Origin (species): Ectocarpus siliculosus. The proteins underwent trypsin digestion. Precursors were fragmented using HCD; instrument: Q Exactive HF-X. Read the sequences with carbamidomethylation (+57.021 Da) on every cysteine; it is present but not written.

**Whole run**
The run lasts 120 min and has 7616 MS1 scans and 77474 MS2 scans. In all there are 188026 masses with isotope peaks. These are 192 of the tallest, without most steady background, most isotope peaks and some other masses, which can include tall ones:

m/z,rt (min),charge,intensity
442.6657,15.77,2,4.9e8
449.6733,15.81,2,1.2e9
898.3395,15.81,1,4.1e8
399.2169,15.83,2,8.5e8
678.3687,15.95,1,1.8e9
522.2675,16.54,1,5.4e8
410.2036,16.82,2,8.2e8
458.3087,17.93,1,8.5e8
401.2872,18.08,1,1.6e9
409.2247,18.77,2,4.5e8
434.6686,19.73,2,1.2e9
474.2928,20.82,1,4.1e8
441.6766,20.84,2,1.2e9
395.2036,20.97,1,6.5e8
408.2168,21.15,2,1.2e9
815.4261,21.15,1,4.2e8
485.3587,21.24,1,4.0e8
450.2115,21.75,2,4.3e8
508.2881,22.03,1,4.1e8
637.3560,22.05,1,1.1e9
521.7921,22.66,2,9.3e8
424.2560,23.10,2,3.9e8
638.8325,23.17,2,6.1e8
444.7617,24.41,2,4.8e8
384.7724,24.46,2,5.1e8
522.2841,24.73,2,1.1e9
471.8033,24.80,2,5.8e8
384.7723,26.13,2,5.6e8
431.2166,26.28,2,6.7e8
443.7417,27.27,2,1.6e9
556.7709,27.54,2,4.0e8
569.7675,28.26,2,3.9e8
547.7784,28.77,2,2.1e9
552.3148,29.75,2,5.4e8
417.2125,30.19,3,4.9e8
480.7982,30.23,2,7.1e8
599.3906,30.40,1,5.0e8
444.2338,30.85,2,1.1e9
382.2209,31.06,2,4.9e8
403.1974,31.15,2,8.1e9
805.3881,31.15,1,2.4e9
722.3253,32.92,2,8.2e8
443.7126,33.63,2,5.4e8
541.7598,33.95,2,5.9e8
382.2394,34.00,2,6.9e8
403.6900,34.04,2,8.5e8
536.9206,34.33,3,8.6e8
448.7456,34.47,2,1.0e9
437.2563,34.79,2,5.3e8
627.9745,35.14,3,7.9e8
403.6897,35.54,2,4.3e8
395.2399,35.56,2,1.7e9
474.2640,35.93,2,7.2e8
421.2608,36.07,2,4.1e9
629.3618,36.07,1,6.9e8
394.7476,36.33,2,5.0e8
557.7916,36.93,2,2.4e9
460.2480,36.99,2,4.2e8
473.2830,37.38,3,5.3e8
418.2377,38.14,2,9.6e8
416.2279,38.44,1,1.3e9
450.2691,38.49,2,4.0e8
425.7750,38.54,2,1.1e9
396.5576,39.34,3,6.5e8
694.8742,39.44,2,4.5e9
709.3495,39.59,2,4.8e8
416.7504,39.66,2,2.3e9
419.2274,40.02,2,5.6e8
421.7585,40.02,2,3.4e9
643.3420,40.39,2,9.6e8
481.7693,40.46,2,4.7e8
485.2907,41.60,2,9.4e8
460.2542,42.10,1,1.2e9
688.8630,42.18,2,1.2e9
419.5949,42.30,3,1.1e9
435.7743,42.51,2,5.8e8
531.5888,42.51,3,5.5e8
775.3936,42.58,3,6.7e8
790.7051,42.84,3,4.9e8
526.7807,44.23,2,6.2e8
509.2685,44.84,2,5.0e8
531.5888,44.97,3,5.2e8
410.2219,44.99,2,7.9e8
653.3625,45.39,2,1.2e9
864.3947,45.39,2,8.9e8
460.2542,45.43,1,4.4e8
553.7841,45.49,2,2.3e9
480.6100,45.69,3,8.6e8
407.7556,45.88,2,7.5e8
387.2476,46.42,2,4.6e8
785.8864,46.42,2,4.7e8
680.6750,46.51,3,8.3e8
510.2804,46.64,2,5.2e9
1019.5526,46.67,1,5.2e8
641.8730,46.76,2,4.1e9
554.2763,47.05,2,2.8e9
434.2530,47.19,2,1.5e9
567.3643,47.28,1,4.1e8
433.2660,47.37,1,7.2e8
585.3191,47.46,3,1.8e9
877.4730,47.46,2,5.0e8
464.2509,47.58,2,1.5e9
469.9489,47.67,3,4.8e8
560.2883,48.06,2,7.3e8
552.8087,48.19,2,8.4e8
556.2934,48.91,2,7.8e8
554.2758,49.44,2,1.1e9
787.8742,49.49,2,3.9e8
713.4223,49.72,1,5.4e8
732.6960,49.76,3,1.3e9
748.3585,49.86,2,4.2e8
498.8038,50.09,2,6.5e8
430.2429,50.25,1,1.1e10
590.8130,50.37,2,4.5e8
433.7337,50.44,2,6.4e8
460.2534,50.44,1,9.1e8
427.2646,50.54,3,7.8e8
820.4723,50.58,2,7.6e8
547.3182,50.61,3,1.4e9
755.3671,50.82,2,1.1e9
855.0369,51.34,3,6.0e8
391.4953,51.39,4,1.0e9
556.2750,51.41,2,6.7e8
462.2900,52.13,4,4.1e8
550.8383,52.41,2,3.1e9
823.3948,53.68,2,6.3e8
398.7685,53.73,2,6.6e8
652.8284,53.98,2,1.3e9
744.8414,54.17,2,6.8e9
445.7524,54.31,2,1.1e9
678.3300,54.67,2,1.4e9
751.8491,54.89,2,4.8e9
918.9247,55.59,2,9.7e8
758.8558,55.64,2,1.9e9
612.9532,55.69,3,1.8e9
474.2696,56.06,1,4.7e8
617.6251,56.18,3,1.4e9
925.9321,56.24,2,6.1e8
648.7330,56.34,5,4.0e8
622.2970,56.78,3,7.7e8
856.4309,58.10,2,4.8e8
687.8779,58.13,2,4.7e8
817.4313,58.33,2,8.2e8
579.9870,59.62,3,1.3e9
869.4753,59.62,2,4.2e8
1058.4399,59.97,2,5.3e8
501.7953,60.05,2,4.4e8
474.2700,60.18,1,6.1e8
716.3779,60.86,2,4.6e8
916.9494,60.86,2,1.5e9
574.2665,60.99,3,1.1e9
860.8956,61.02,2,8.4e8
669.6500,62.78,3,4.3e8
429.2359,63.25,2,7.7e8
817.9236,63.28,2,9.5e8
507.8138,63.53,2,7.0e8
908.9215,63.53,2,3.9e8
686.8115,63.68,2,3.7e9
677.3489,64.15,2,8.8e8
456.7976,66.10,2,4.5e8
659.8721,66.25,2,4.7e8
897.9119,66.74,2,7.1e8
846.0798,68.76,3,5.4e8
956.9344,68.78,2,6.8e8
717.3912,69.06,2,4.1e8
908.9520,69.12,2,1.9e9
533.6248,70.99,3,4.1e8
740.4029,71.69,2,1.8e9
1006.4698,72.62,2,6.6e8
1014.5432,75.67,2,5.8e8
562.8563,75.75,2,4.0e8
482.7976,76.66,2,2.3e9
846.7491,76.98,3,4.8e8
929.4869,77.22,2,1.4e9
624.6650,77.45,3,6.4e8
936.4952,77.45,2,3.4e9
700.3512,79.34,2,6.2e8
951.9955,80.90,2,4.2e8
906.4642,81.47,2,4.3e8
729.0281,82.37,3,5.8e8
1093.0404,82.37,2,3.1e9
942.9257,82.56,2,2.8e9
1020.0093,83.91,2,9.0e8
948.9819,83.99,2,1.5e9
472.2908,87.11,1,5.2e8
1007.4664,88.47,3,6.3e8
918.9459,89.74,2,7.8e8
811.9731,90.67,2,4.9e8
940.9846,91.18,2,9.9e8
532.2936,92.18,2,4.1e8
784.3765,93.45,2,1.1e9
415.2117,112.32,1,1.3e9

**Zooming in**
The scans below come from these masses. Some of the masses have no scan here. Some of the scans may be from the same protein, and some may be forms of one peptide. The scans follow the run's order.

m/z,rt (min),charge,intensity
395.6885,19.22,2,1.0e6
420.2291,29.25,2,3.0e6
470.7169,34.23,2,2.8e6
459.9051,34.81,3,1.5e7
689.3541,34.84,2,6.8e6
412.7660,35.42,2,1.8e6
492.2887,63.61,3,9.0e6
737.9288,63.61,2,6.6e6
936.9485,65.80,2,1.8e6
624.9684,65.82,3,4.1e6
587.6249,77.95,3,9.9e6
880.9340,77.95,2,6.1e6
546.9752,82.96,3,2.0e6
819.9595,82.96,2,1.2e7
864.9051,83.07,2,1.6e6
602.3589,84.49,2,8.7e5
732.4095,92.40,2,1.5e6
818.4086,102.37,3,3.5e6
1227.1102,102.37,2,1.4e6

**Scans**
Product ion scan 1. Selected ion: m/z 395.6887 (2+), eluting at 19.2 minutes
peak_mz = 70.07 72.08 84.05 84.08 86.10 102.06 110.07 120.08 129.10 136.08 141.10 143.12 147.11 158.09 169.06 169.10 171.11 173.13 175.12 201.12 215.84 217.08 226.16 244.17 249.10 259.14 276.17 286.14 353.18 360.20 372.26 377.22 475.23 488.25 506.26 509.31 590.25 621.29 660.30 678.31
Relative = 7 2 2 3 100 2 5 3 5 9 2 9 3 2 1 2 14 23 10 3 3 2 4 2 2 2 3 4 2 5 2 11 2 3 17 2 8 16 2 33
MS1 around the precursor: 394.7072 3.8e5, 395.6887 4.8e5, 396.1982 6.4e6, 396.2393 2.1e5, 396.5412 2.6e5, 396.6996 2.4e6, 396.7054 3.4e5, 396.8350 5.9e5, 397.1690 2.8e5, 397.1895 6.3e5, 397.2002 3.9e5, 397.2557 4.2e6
Assignments: y1+ +R at 175.12, y3+ +AN at 360.20, y4+ +D at 475.23, y5+ +D at 590.25, b2+ +SL at 201.12, y1-NH3+ at 158.09, a2+ at 173.13, L/I immonium at 86.10
Hits:
1) SLDDANR | likely
Protein: Uncharacterized protein (Esi_0009_0010, D8LTK6), if the peptide is right
Probable co-eluting peptide: LGDETTR (2+), giving b2+ at 171.11, y2+ at 276.17, b3+ at 286.14, y3+ at 377.22, y4+ at 506.26, y5+ at 621.29, y6+ at 678.31

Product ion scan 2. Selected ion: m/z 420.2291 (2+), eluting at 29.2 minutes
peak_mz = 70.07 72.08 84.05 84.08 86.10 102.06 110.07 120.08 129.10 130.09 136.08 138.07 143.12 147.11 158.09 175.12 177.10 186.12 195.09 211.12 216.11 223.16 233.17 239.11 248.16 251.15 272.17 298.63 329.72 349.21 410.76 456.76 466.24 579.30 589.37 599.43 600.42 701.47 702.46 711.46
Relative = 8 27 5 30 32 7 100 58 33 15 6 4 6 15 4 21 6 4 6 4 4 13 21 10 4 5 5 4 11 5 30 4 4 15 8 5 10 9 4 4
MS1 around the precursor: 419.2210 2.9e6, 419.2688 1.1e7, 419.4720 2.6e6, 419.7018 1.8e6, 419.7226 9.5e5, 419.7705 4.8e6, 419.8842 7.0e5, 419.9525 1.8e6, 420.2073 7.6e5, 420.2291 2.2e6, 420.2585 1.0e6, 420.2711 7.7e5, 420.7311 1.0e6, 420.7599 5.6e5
Assignments: y1+ +K at 147.11, y2+ +T at 248.16, y3+ +T at 349.21, y5+ +TE at 579.30, y1-H2O+ at 129.10, y1-NH3+ at 130.09, a2+ at 233.17, E-H2O immonium at 84.05, K-NH3 immonium at 84.08, L/I immonium at 86.10, E immonium at 102.06, F immonium at 120.08
Hits:
1) FLTETTK | near certain
Protein: ATP synthase subunit b, chloroplastic (atpG, D1J794)

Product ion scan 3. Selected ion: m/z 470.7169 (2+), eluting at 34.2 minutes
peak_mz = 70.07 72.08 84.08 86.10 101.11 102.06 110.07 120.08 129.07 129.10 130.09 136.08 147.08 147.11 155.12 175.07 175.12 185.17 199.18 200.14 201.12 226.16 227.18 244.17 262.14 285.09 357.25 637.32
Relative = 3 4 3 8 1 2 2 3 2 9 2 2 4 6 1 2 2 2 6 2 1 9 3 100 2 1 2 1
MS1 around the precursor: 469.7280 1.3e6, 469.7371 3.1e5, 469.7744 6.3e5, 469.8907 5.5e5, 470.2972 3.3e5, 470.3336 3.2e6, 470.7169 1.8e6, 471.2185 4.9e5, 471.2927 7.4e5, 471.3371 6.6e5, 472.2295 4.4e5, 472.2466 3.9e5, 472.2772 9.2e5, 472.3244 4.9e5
Assignments: y1+ +K at 147.11, y2+ +D at 262.14, y5+ +DFI at 637.32, b2+ +SS at 175.07, y1-H2O+ at 129.10, y1-NH3+ at 130.09, a2+ at 147.08, K-NH3 immonium at 84.08, L/I immonium at 86.10, K immonium at 101.11, E immonium at 102.06, F immonium at 120.08
Hits:
1) SSEDFIDK | near certain
Protein: ATP synthase subunit b, chloroplastic (atpG, D1J794)

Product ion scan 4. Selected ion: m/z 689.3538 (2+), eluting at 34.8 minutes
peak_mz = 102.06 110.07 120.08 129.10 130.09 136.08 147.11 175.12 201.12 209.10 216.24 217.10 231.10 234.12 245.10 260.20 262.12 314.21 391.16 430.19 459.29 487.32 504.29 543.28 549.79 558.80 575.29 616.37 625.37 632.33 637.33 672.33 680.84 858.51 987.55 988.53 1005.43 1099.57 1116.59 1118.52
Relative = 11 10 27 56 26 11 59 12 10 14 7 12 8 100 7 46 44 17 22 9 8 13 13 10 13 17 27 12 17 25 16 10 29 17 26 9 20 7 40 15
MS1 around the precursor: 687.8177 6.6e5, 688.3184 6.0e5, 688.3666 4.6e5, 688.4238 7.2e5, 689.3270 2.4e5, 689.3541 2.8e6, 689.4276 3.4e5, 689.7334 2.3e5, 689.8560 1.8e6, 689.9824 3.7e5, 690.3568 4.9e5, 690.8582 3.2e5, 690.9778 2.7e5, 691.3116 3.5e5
Assignments: y1+ +K at 147.11, y2+ +L at 260.20, y4+ +NI at 487.32, y5+ +E at 616.37, y7+ +NK at 858.51, y8+ +E at 987.55, y9+ +E at 1116.59, y9++ at 558.80, y10++ +F at 632.33, b2+ +NF at 262.12, b3+ +E at 391.16, b8+ at 1005.43, b9+ +I at 1118.52, y1-H2O+ at 129.10, y1-NH3+ at 130.09, y9-NH3+ at 1099.57, y9-H2O++ at 549.79, b2-NH3+ at 245.10, a2+ at 234.12, parent-NH3++ at 680.84, E immonium at 102.06, F immonium at 120.08
Hits:
1) NFEENKENILK | near certain
Protein: ATP synthase subunit b, chloroplastic (atpG, D1J794)

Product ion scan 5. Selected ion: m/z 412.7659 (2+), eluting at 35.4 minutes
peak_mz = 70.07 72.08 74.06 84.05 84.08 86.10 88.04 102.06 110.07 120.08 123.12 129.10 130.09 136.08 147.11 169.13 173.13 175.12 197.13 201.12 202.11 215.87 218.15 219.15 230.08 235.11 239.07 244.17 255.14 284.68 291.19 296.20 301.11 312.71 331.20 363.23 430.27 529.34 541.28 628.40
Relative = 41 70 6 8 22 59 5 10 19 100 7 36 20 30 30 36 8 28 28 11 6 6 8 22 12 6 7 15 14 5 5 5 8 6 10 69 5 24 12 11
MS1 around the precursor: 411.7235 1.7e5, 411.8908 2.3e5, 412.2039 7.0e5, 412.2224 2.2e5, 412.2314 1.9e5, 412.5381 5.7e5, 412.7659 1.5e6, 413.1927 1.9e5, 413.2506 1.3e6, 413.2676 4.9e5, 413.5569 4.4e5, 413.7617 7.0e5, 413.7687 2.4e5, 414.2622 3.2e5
Assignments: y1+ +K at 147.11, y2+ +P at 244.17, y3+ +S at 331.20, y4+ +V at 430.27, y5+ +V at 529.34, y6+ +V at 628.40, y7++ +P at 363.23, b2+ +VP at 197.13, b3+ +V at 296.20, y1-H2O+ at 129.10, y1-NH3+ at 130.09, a2+ at 169.13, P immonium at 70.07, V immonium at 72.08, K-NH3 immonium at 84.08
Hits:
1) VPVVVSPK | near certain
Protein: CNNM transmembrane domain-containing protein (Esi_0331_0011, D7FXS4)

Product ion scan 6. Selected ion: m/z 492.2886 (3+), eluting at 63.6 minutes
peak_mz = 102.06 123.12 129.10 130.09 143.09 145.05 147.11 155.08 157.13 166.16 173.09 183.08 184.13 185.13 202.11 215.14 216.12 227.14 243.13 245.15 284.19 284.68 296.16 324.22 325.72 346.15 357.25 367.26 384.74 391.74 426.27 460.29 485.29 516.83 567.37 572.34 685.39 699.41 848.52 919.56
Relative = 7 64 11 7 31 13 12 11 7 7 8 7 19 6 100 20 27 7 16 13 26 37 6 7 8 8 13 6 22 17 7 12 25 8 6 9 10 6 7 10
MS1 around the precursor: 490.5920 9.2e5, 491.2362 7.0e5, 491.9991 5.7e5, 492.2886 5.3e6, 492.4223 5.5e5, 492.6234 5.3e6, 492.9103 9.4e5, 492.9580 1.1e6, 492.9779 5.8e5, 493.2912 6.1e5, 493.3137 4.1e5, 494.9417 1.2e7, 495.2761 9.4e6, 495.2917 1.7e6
Assignments: y1+ +K at 147.11, y3+ +PI at 357.25, y7+ at 848.52, y8+ +A at 919.56, y8++ at 460.29, y9++ +I at 516.83, y1-H2O+ at 129.10, y1-NH3+ at 130.09, y10-H2O++ at 572.34, b2-H2O+ at 183.08, b3-H2O+ at 296.16, a1+ at 102.06, a2+ at 173.09
Hits:
1) EALEIASYKLPIK | very likely
Protein: Large ribosomal subunit protein uL16c (rpl16, D1J745)

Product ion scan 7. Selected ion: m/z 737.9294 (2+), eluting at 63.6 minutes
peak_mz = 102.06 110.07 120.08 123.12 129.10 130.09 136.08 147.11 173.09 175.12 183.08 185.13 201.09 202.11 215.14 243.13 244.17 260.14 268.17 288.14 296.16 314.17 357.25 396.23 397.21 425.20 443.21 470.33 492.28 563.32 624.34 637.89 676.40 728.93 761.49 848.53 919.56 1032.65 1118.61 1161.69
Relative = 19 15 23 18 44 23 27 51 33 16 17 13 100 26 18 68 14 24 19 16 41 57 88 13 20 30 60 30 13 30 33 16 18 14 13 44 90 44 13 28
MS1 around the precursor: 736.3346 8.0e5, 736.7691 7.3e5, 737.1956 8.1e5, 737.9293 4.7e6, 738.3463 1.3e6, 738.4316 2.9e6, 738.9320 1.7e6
Same neutral mass as scan 6, at another charge and at about the same time. Shared peaks include scan 6's y1+, y3+, y7+ and y8+.
Assignments: y1+ +K at 147.11, y3+ +PI at 357.25, y4+ +L at 470.33, y6+ +YK at 761.49, y7+ +S at 848.53, y8+ +A at 919.56, y9+ +I at 1032.65, y10+ +E at 1161.69, y11++ +L at 637.89, b2+ +EA at 201.09, b3+ +L at 314.17, b4+ +E at 443.21, b10+ at 1118.61, y1-H2O+ at 129.10, y1-NH3+ at 130.09, b2-H2O+ at 183.08, b3-H2O+ at 296.16, b4-H2O+ at 425.20, a1+ at 102.06, a2+ at 173.09, parent-H2O++ at 728.93, int AL at 185.13, int LE-CO at 215.14, int LE at 243.13, int SYKL at 492.28, Y immonium at 136.08
Hits:
1) EALEIASYKLPIK | near certain
Protein: Large ribosomal subunit protein uL16c (rpl16, D1J745)

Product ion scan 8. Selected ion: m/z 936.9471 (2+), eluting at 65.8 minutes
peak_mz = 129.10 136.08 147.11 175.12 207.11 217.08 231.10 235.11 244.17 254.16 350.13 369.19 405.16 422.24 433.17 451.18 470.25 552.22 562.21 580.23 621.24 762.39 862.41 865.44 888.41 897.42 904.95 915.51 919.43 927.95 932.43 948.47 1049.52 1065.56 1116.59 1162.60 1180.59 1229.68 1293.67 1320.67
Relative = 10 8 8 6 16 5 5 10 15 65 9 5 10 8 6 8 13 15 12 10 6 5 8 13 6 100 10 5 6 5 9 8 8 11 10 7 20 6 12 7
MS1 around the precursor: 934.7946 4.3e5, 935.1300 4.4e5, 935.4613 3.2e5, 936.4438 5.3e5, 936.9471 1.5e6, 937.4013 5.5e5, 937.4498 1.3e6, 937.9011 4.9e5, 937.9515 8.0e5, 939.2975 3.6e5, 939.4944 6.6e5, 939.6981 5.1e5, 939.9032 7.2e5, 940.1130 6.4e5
Assignments: y1+ +K at 147.11, y3+ +M[Oxidation]K at 422.24, y7+ at 865.44, y9+ +SL at 1065.56, y10+ +D at 1180.59, y11+ +I at 1293.67, y13++ +TE at 762.39, b2+ +SF at 235.11, b3+ +D at 350.13, b4+ +T at 451.18, b5+ +E at 580.23, y1-H2O+ at 129.10, y10-CH4SO+ at 1116.59, y11-CH4SO+ at 1229.68, b4-H2O+ at 433.17, b5-H2O+ at 562.21, a2+ at 207.11, parent-CH4SO++ at 904.95, parent-H2O++ at 927.95
Hits:
1) SFDTEIDSLSNEIM[Oxidation]KK | near certain
Protein: ATP synthase subunit b, chloroplastic (atpG, D1J794)

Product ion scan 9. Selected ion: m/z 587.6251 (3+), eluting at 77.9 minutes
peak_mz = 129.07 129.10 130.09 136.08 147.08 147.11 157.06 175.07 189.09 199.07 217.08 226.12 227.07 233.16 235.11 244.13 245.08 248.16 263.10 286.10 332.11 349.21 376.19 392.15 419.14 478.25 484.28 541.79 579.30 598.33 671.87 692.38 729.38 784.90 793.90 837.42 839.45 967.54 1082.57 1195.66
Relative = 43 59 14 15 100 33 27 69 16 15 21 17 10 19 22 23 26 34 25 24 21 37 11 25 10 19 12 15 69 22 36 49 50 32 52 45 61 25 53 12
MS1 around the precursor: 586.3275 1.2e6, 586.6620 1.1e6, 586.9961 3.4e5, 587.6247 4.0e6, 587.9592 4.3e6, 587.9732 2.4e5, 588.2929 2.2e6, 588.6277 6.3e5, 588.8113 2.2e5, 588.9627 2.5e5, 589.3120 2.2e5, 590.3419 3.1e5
Against scan 3, this peptide measures about 820.43 Da heavier. Recurring here: that scan's b2+ and y1+. Shifted by that mass: scan 3's y2+ to 1082.57 (y9+ here).
Assignments: y1+ +K at 147.11, y2+ +T at 248.16, y3+ +T at 349.21, y4+ +E at 478.25, y5+ +T at 579.30, y6+ +L at 692.38, y7+ +F at 839.45, y8+ +K at 967.54, y8++ at 484.28, y9+ +D at 1082.57, y9++ at 541.79, y10+ +I at 1195.66, y10++ at 598.33, y11++ +F at 671.87, y12++ +D at 729.38, y13++ +E at 793.90, y14++ +S at 837.42, b2+ +SS at 175.07, b4+ +ED at 419.14, y1-H2O+ at 129.10, y1-NH3+ at 130.09, y13-H2O++ at 784.90, b2-H2O+ at 157.06, b3-H2O+ at 286.10, a2+ at 147.08, int SE-CO at 189.09, int SE-H2O at 199.07, int SE at 217.08, int ED-H2O at 227.07, int DF-CO at 235.11, int DK at 244.13, int ED at 245.08, int DF at 263.10, int SED at 332.11, int DFI at 376.19, int EDF at 392.15
Hits:
1) SSEDFIDKFLTETTK | near certain
Protein: ATP synthase subunit b, chloroplastic (atpG, D1J794)

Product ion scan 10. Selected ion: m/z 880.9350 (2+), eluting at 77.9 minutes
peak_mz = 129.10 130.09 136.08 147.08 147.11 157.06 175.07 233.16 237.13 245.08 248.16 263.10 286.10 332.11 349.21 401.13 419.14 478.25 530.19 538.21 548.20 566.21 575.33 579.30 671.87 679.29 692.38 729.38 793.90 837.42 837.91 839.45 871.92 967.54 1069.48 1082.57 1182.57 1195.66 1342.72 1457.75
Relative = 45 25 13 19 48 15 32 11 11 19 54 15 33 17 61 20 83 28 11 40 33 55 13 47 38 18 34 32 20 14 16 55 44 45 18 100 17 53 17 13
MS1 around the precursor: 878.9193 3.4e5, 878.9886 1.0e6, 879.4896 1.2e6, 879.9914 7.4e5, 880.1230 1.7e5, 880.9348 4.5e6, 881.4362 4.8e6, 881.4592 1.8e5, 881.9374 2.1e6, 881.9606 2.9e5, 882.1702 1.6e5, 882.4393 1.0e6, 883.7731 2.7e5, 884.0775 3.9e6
The same neutral mass as scan 9, in a different charge state and at about the same time. Recurring here: that scan's y7+, y8+, y9+, y10+, y11++, y12++, y13++ and y14++.
Assignments: y1+ +K at 147.11, y2+ +T at 248.16, y3+ +T at 349.21, y4+ +E at 478.25, y5+ +T at 579.30, y6+ +L at 692.38, y7+ +F at 839.45, y8+ +K at 967.54, y9+ +D at 1082.57, y10+ +I at 1195.66, y11+ +F at 1342.72, y11++ at 671.87, y12+ +D at 1457.75, y12++ at 729.38, y13++ +E at 793.90, y14++ +S at 837.42, b2+ +SS at 175.07, b4+ +ED at 419.14, b5+ +F at 566.21, b6+ +I at 679.29, b9+ +DKF at 1069.48, b10+ +L at 1182.57, y1-H2O+ at 129.10, y1-NH3+ at 130.09, b2-H2O+ at 157.06, b3-H2O+ at 286.10, b4-H2O+ at 401.13, b5-H2O+ at 548.20, a2+ at 147.08, a5+ at 538.21, parent-H2O++ at 871.92, int ED at 245.08, int DF at 263.10, int SED at 332.11, y14++ M+1 at 837.91
Hits:
1) SSEDFIDKFLTETTK | near certain
Protein: ATP synthase subunit b, chloroplastic (atpG, D1J794)

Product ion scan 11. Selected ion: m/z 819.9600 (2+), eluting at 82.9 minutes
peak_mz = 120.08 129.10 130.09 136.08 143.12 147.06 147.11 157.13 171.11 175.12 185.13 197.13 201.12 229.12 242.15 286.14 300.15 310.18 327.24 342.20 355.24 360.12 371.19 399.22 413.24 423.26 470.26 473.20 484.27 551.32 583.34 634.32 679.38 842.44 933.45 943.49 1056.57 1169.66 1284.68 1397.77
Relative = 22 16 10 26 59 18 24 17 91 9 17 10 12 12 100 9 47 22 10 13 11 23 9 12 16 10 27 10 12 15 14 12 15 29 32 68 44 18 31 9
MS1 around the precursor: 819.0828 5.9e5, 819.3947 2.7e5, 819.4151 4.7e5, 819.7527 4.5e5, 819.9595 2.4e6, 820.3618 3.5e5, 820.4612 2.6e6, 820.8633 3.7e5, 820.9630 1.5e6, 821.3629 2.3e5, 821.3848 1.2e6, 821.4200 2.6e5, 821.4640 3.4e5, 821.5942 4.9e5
Assignments: y1+ +K at 147.11, y2+ +Y at 310.18, y3+ +L at 423.26, y4+ +Q at 551.32, y5+ +Q at 679.38, y6+ +Y at 842.44, y7+ +T at 943.49, y8+ +L at 1056.57, y9+ +L at 1169.66, y10+ +D at 1284.68, y11+ +L at 1397.77, b2+ +AV at 171.11, b3+ +A at 242.15, b4+ +L at 355.24, b5+ +D at 470.26, b6+ +L at 583.34, y1-H2O+ at 129.10, y1-NH3+ at 130.09, a2+ at 143.12, a4+ at 327.24, int AL-CO at 157.13, int AL at 185.13, int LD-CO at 201.12, int LD at 229.12, int ALD at 300.15, int LDL at 342.20, int VALD at 399.22, int ALDL at 413.24, Y immonium at 136.08
Hits:
1) AVALDLLTYQQLYK | near certain
Protein: ATP synthase subunit b, chloroplastic (atpG, D1J794)

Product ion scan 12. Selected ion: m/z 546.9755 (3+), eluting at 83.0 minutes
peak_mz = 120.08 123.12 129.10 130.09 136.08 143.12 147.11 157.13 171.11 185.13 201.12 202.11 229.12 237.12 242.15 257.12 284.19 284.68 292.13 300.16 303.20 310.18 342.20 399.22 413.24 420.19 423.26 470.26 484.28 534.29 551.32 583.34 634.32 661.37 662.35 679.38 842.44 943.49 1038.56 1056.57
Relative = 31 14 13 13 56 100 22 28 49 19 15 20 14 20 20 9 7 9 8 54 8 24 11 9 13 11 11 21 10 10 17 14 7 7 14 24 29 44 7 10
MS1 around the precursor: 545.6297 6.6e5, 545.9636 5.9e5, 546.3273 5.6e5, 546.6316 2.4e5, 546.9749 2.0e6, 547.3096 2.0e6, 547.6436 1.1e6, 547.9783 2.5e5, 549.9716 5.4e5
Same neutral mass as scan 11, in a different charge state and at about the same time. The peaks in common include scan 11's y1+, y2+, y3+, y4+, y5+, y6+, y7+ and y8+.
Assignments: y1+ +K at 147.11, y2+ +Y at 310.18, y3+ +L at 423.26, y4+ +Q at 551.32, y5+ +Q at 679.38, y6+ +Y at 842.44, y7+ +T at 943.49, y8+ +L at 1056.57, b2+ +AV at 171.11, b3+ +A at 242.15, b5+ +LD at 470.26, b6+ +L at 583.34, y1-H2O+ at 129.10, y1-NH3+ at 130.09, y4-NH3+ at 534.29, y5-NH3+ at 662.35, y8-H2O+ at 1038.56, a2+ at 143.12, int AL-CO at 157.13, int AL at 185.13, int LD-CO at 201.12, int LD at 229.12, int QQ at 257.12, int YQ at 292.13, int ALD at 300.16, int LDL at 342.20, int VALD at 399.22, int ALDL at 413.24, int YQQ at 420.19, Y immonium at 136.08
Hits:
1) AVALDLLTYQQLYK | near certain
Protein: ATP synthase subunit b, chloroplastic (atpG, D1J794)

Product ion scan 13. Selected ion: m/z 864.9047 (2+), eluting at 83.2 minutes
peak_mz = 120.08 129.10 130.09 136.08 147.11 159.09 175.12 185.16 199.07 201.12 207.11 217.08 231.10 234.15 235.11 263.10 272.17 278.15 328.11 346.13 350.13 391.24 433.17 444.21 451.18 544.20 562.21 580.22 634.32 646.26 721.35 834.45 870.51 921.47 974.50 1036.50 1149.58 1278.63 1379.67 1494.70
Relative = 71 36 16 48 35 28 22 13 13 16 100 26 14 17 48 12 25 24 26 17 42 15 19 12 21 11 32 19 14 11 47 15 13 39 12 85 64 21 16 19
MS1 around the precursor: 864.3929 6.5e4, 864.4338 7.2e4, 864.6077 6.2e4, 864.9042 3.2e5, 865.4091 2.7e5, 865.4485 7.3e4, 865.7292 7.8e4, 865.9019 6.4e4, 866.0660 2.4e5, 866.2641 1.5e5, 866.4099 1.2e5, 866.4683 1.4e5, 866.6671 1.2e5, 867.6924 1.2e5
Against scan 8, the neutral mass is about 144.08 Da lighter. The peaks in common include that scan's b2+, b3+, b4+, b5+ and y1+. Shifted by that mass: scan 8's y3+ to 278.15 (y2+ here), y7+ to 721.35 (y6+ here), y9+ to 921.47 (y8+ here), y10+ to 1036.50 (y9+ here), y11+ to 1149.58 (y10+ here).
Assignments: y1+ +K at 147.11, y2+ +M at 278.15, y3+ +I at 391.24, y5+ +NE at 634.32, y6+ +S at 721.35, y7+ +L at 834.45, y8+ +S at 921.47, y9+ +D at 1036.50, y10+ +I at 1149.58, y11+ +E at 1278.63, y12+ +T at 1379.67, y13+ +D at 1494.70, b2+ +SF at 235.11, b3+ +D at 350.13, b4+ +T at 451.18, b5+ +E at 580.22, y1-H2O+ at 129.10, y1-NH3+ at 130.09, b4-H2O+ at 433.17, b5-H2O+ at 562.21, a2+ at 207.11, int DT-H2O at 199.07, int SL at 201.12, int DT at 217.08, int TE at 231.10, int FD at 263.10, int DTE-H2O at 328.11, int DTE at 346.13, int LSNE at 444.21, F immonium at 120.08
Hits:
1) SFDTEIDSLSNEIMK | near certain
Protein: ATP synthase subunit b, chloroplastic (atpG, D1J794)

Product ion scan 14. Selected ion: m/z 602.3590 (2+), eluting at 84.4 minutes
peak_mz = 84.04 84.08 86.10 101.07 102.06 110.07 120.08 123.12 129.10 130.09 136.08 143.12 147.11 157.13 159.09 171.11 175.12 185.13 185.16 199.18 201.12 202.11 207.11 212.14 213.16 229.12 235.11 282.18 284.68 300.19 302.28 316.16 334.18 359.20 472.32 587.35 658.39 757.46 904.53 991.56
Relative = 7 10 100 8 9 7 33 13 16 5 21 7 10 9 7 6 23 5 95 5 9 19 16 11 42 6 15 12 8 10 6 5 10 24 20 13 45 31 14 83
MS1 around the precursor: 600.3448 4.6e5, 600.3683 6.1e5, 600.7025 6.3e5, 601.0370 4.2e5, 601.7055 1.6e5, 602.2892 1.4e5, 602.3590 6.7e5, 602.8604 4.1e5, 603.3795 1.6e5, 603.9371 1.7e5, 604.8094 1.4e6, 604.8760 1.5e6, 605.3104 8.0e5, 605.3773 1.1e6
Assignments: y1+ +R at 175.12, y4+ +ILA at 472.32, y5+ +D at 587.35, y6+ +A at 658.39, y7+ +V at 757.46, y8+ +F at 904.53, y9+ +S at 991.56, b2+ +LV at 213.16, b3+ +S at 300.19, b3-H2O+ at 282.18, a2+ at 185.16, int VA-CO at 143.12, int LA-CO at 157.13, int VA at 171.11, int LA at 185.13, int DI-CO at 201.12, int SF-CO at 207.11, int DI at 229.12, int SF at 235.11, int VSF-H2O at 316.16, int VSF at 334.18, L/I immonium at 86.10, F immonium at 120.08
Hits:
1) LVSFVADILAR | near certain
Protein: Uncharacterized protein (Esi_0009_0010, D8LTK6)

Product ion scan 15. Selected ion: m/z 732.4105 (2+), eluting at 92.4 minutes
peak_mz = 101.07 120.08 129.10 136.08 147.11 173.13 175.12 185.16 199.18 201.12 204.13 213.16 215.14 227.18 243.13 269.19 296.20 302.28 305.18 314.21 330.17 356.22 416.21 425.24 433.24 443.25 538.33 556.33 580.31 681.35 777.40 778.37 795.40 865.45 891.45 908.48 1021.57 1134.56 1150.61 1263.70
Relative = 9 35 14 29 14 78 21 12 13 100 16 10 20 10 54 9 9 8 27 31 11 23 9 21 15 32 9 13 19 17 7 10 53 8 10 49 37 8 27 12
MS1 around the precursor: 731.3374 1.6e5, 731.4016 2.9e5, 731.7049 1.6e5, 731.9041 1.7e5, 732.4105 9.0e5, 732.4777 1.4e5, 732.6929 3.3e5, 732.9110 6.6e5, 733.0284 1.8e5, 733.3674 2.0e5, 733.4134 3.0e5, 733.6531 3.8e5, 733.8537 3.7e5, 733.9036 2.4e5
Assignments: y1+ +K at 147.11, y2+ +G at 204.13, y3+ +T at 305.18, y4+ +Q at 433.24, y5+ +F at 580.31, y6+ +T at 681.35, y7+ +N at 795.40, y8+ +L at 908.48, y9+ +L at 1021.57, y10+ +E at 1150.61, y11+ +L at 1263.70, b2+ +SL at 201.12, b3+ +L at 314.21, b4+ +E at 443.25, b5+ +L at 556.33, y1-H2O+ at 129.10, y4-NH3+ at 416.21, y7-H2O+ at 777.40, y7-NH3+ at 778.37, y8-NH3+ at 891.45, b3-H2O+ at 296.20, b4-H2O+ at 425.24, b5-H2O+ at 538.33, a2+ at 173.13, int LL-CO at 199.18, int LE-CO at 215.14, int LL at 227.18, int LE at 243.13, int LLE at 356.22, Q immonium at 101.07, F immonium at 120.08
Hits:
1) SLLELLNTFQTGK | near certain
Protein: CNNM transmembrane domain-containing protein (Esi_0331_0011, D7FXS4)

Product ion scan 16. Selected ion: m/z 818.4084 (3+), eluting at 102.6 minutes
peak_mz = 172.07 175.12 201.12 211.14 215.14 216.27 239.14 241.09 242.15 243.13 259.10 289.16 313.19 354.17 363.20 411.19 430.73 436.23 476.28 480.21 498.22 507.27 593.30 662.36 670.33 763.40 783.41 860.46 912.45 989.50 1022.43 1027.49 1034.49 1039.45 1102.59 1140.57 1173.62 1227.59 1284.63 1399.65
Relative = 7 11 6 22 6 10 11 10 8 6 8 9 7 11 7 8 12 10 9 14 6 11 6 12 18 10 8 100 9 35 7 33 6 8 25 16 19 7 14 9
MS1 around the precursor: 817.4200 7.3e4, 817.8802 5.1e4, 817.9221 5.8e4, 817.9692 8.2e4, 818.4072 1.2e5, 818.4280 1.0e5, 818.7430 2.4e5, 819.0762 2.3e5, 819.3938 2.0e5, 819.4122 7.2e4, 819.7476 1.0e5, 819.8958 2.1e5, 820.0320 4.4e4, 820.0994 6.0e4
Assignments: y1+ +R at 175.12, y3+ +TS at 363.20, y4+ +L at 476.28, y5+ +W at 662.36, y6+ +T at 763.40, y7+ +P at 860.46, y7++ at 430.73, y8+ +E at 989.50, y9+ +L at 1102.59, y10+ +A at 1173.62, b2+ +GN at 172.07, b3+ +S at 259.10, b10+ at 1039.45, b3-H2O+ at 241.09, b10-NH3+ at 1022.43, int SI at 201.12, int LT at 215.14, int LQ at 242.15, int LE at 243.13, int ALQ at 313.19
Hits:
1) GNSINFGDYALQALEPTWLTSR | near certain
Protein: Large ribosomal subunit protein uL16c (rpl16, D1J745)

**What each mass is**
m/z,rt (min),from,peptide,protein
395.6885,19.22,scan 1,SLDDANR (uncertain),"Uncharacterized protein (D8LTK6), if the peptide is right"
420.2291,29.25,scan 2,FLTETTK,atpG
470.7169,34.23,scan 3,SSEDFIDK,atpG
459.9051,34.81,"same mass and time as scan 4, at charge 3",NFEENKENILK,atpG
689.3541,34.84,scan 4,NFEENKENILK,atpG
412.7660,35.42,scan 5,VPVVVSPK,CNNM transmembrane domain-containing protein (D7FXS4)
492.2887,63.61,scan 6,EALEIASYKLPIK,rpl16
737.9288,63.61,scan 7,EALEIASYKLPIK,rpl16
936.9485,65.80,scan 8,SFDTEIDSLSNEIM[Oxidation]KK,atpG
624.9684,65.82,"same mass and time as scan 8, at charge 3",SFDTEIDSLSNEIM[Oxidation]KK,atpG
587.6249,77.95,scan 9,SSEDFIDKFLTETTK,atpG
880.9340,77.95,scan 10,SSEDFIDKFLTETTK,atpG
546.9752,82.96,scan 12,AVALDLLTYQQLYK,atpG
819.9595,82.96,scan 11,AVALDLLTYQQLYK,atpG
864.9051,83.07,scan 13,SFDTEIDSLSNEIMK,atpG
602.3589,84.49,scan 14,LVSFVADILAR,Uncharacterized protein (D8LTK6)
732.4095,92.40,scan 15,SLLELLNTFQTGK,CNNM transmembrane domain-containing protein (D7FXS4)
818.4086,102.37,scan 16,GNSINFGDYALQALEPTWLTSR,rpl16
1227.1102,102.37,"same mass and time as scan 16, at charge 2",GNSINFGDYALQALEPTWLTSR,rpl16

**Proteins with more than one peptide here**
- Scans 2, 3, 4, 8, 9, 10, 11, 12 and 13: 7 peptides of ATP synthase subunit b, chloroplastic (atpG, D1J794). These scans cover residues 90-103 and 112-153 of its 157 residues.
- Scans 5 and 15: 2 peptides of CNNM transmembrane domain-containing protein (Esi_0331_0011, D7FXS4). These scans cover residues 477-484 and 486-498 of its 600 residues.
- Scans 6, 7 and 16: 2 peptides of Large ribosomal subunit protein uL16c (rpl16, D1J745). These scans cover residues 24-45 and 116-128 of its 134 residues.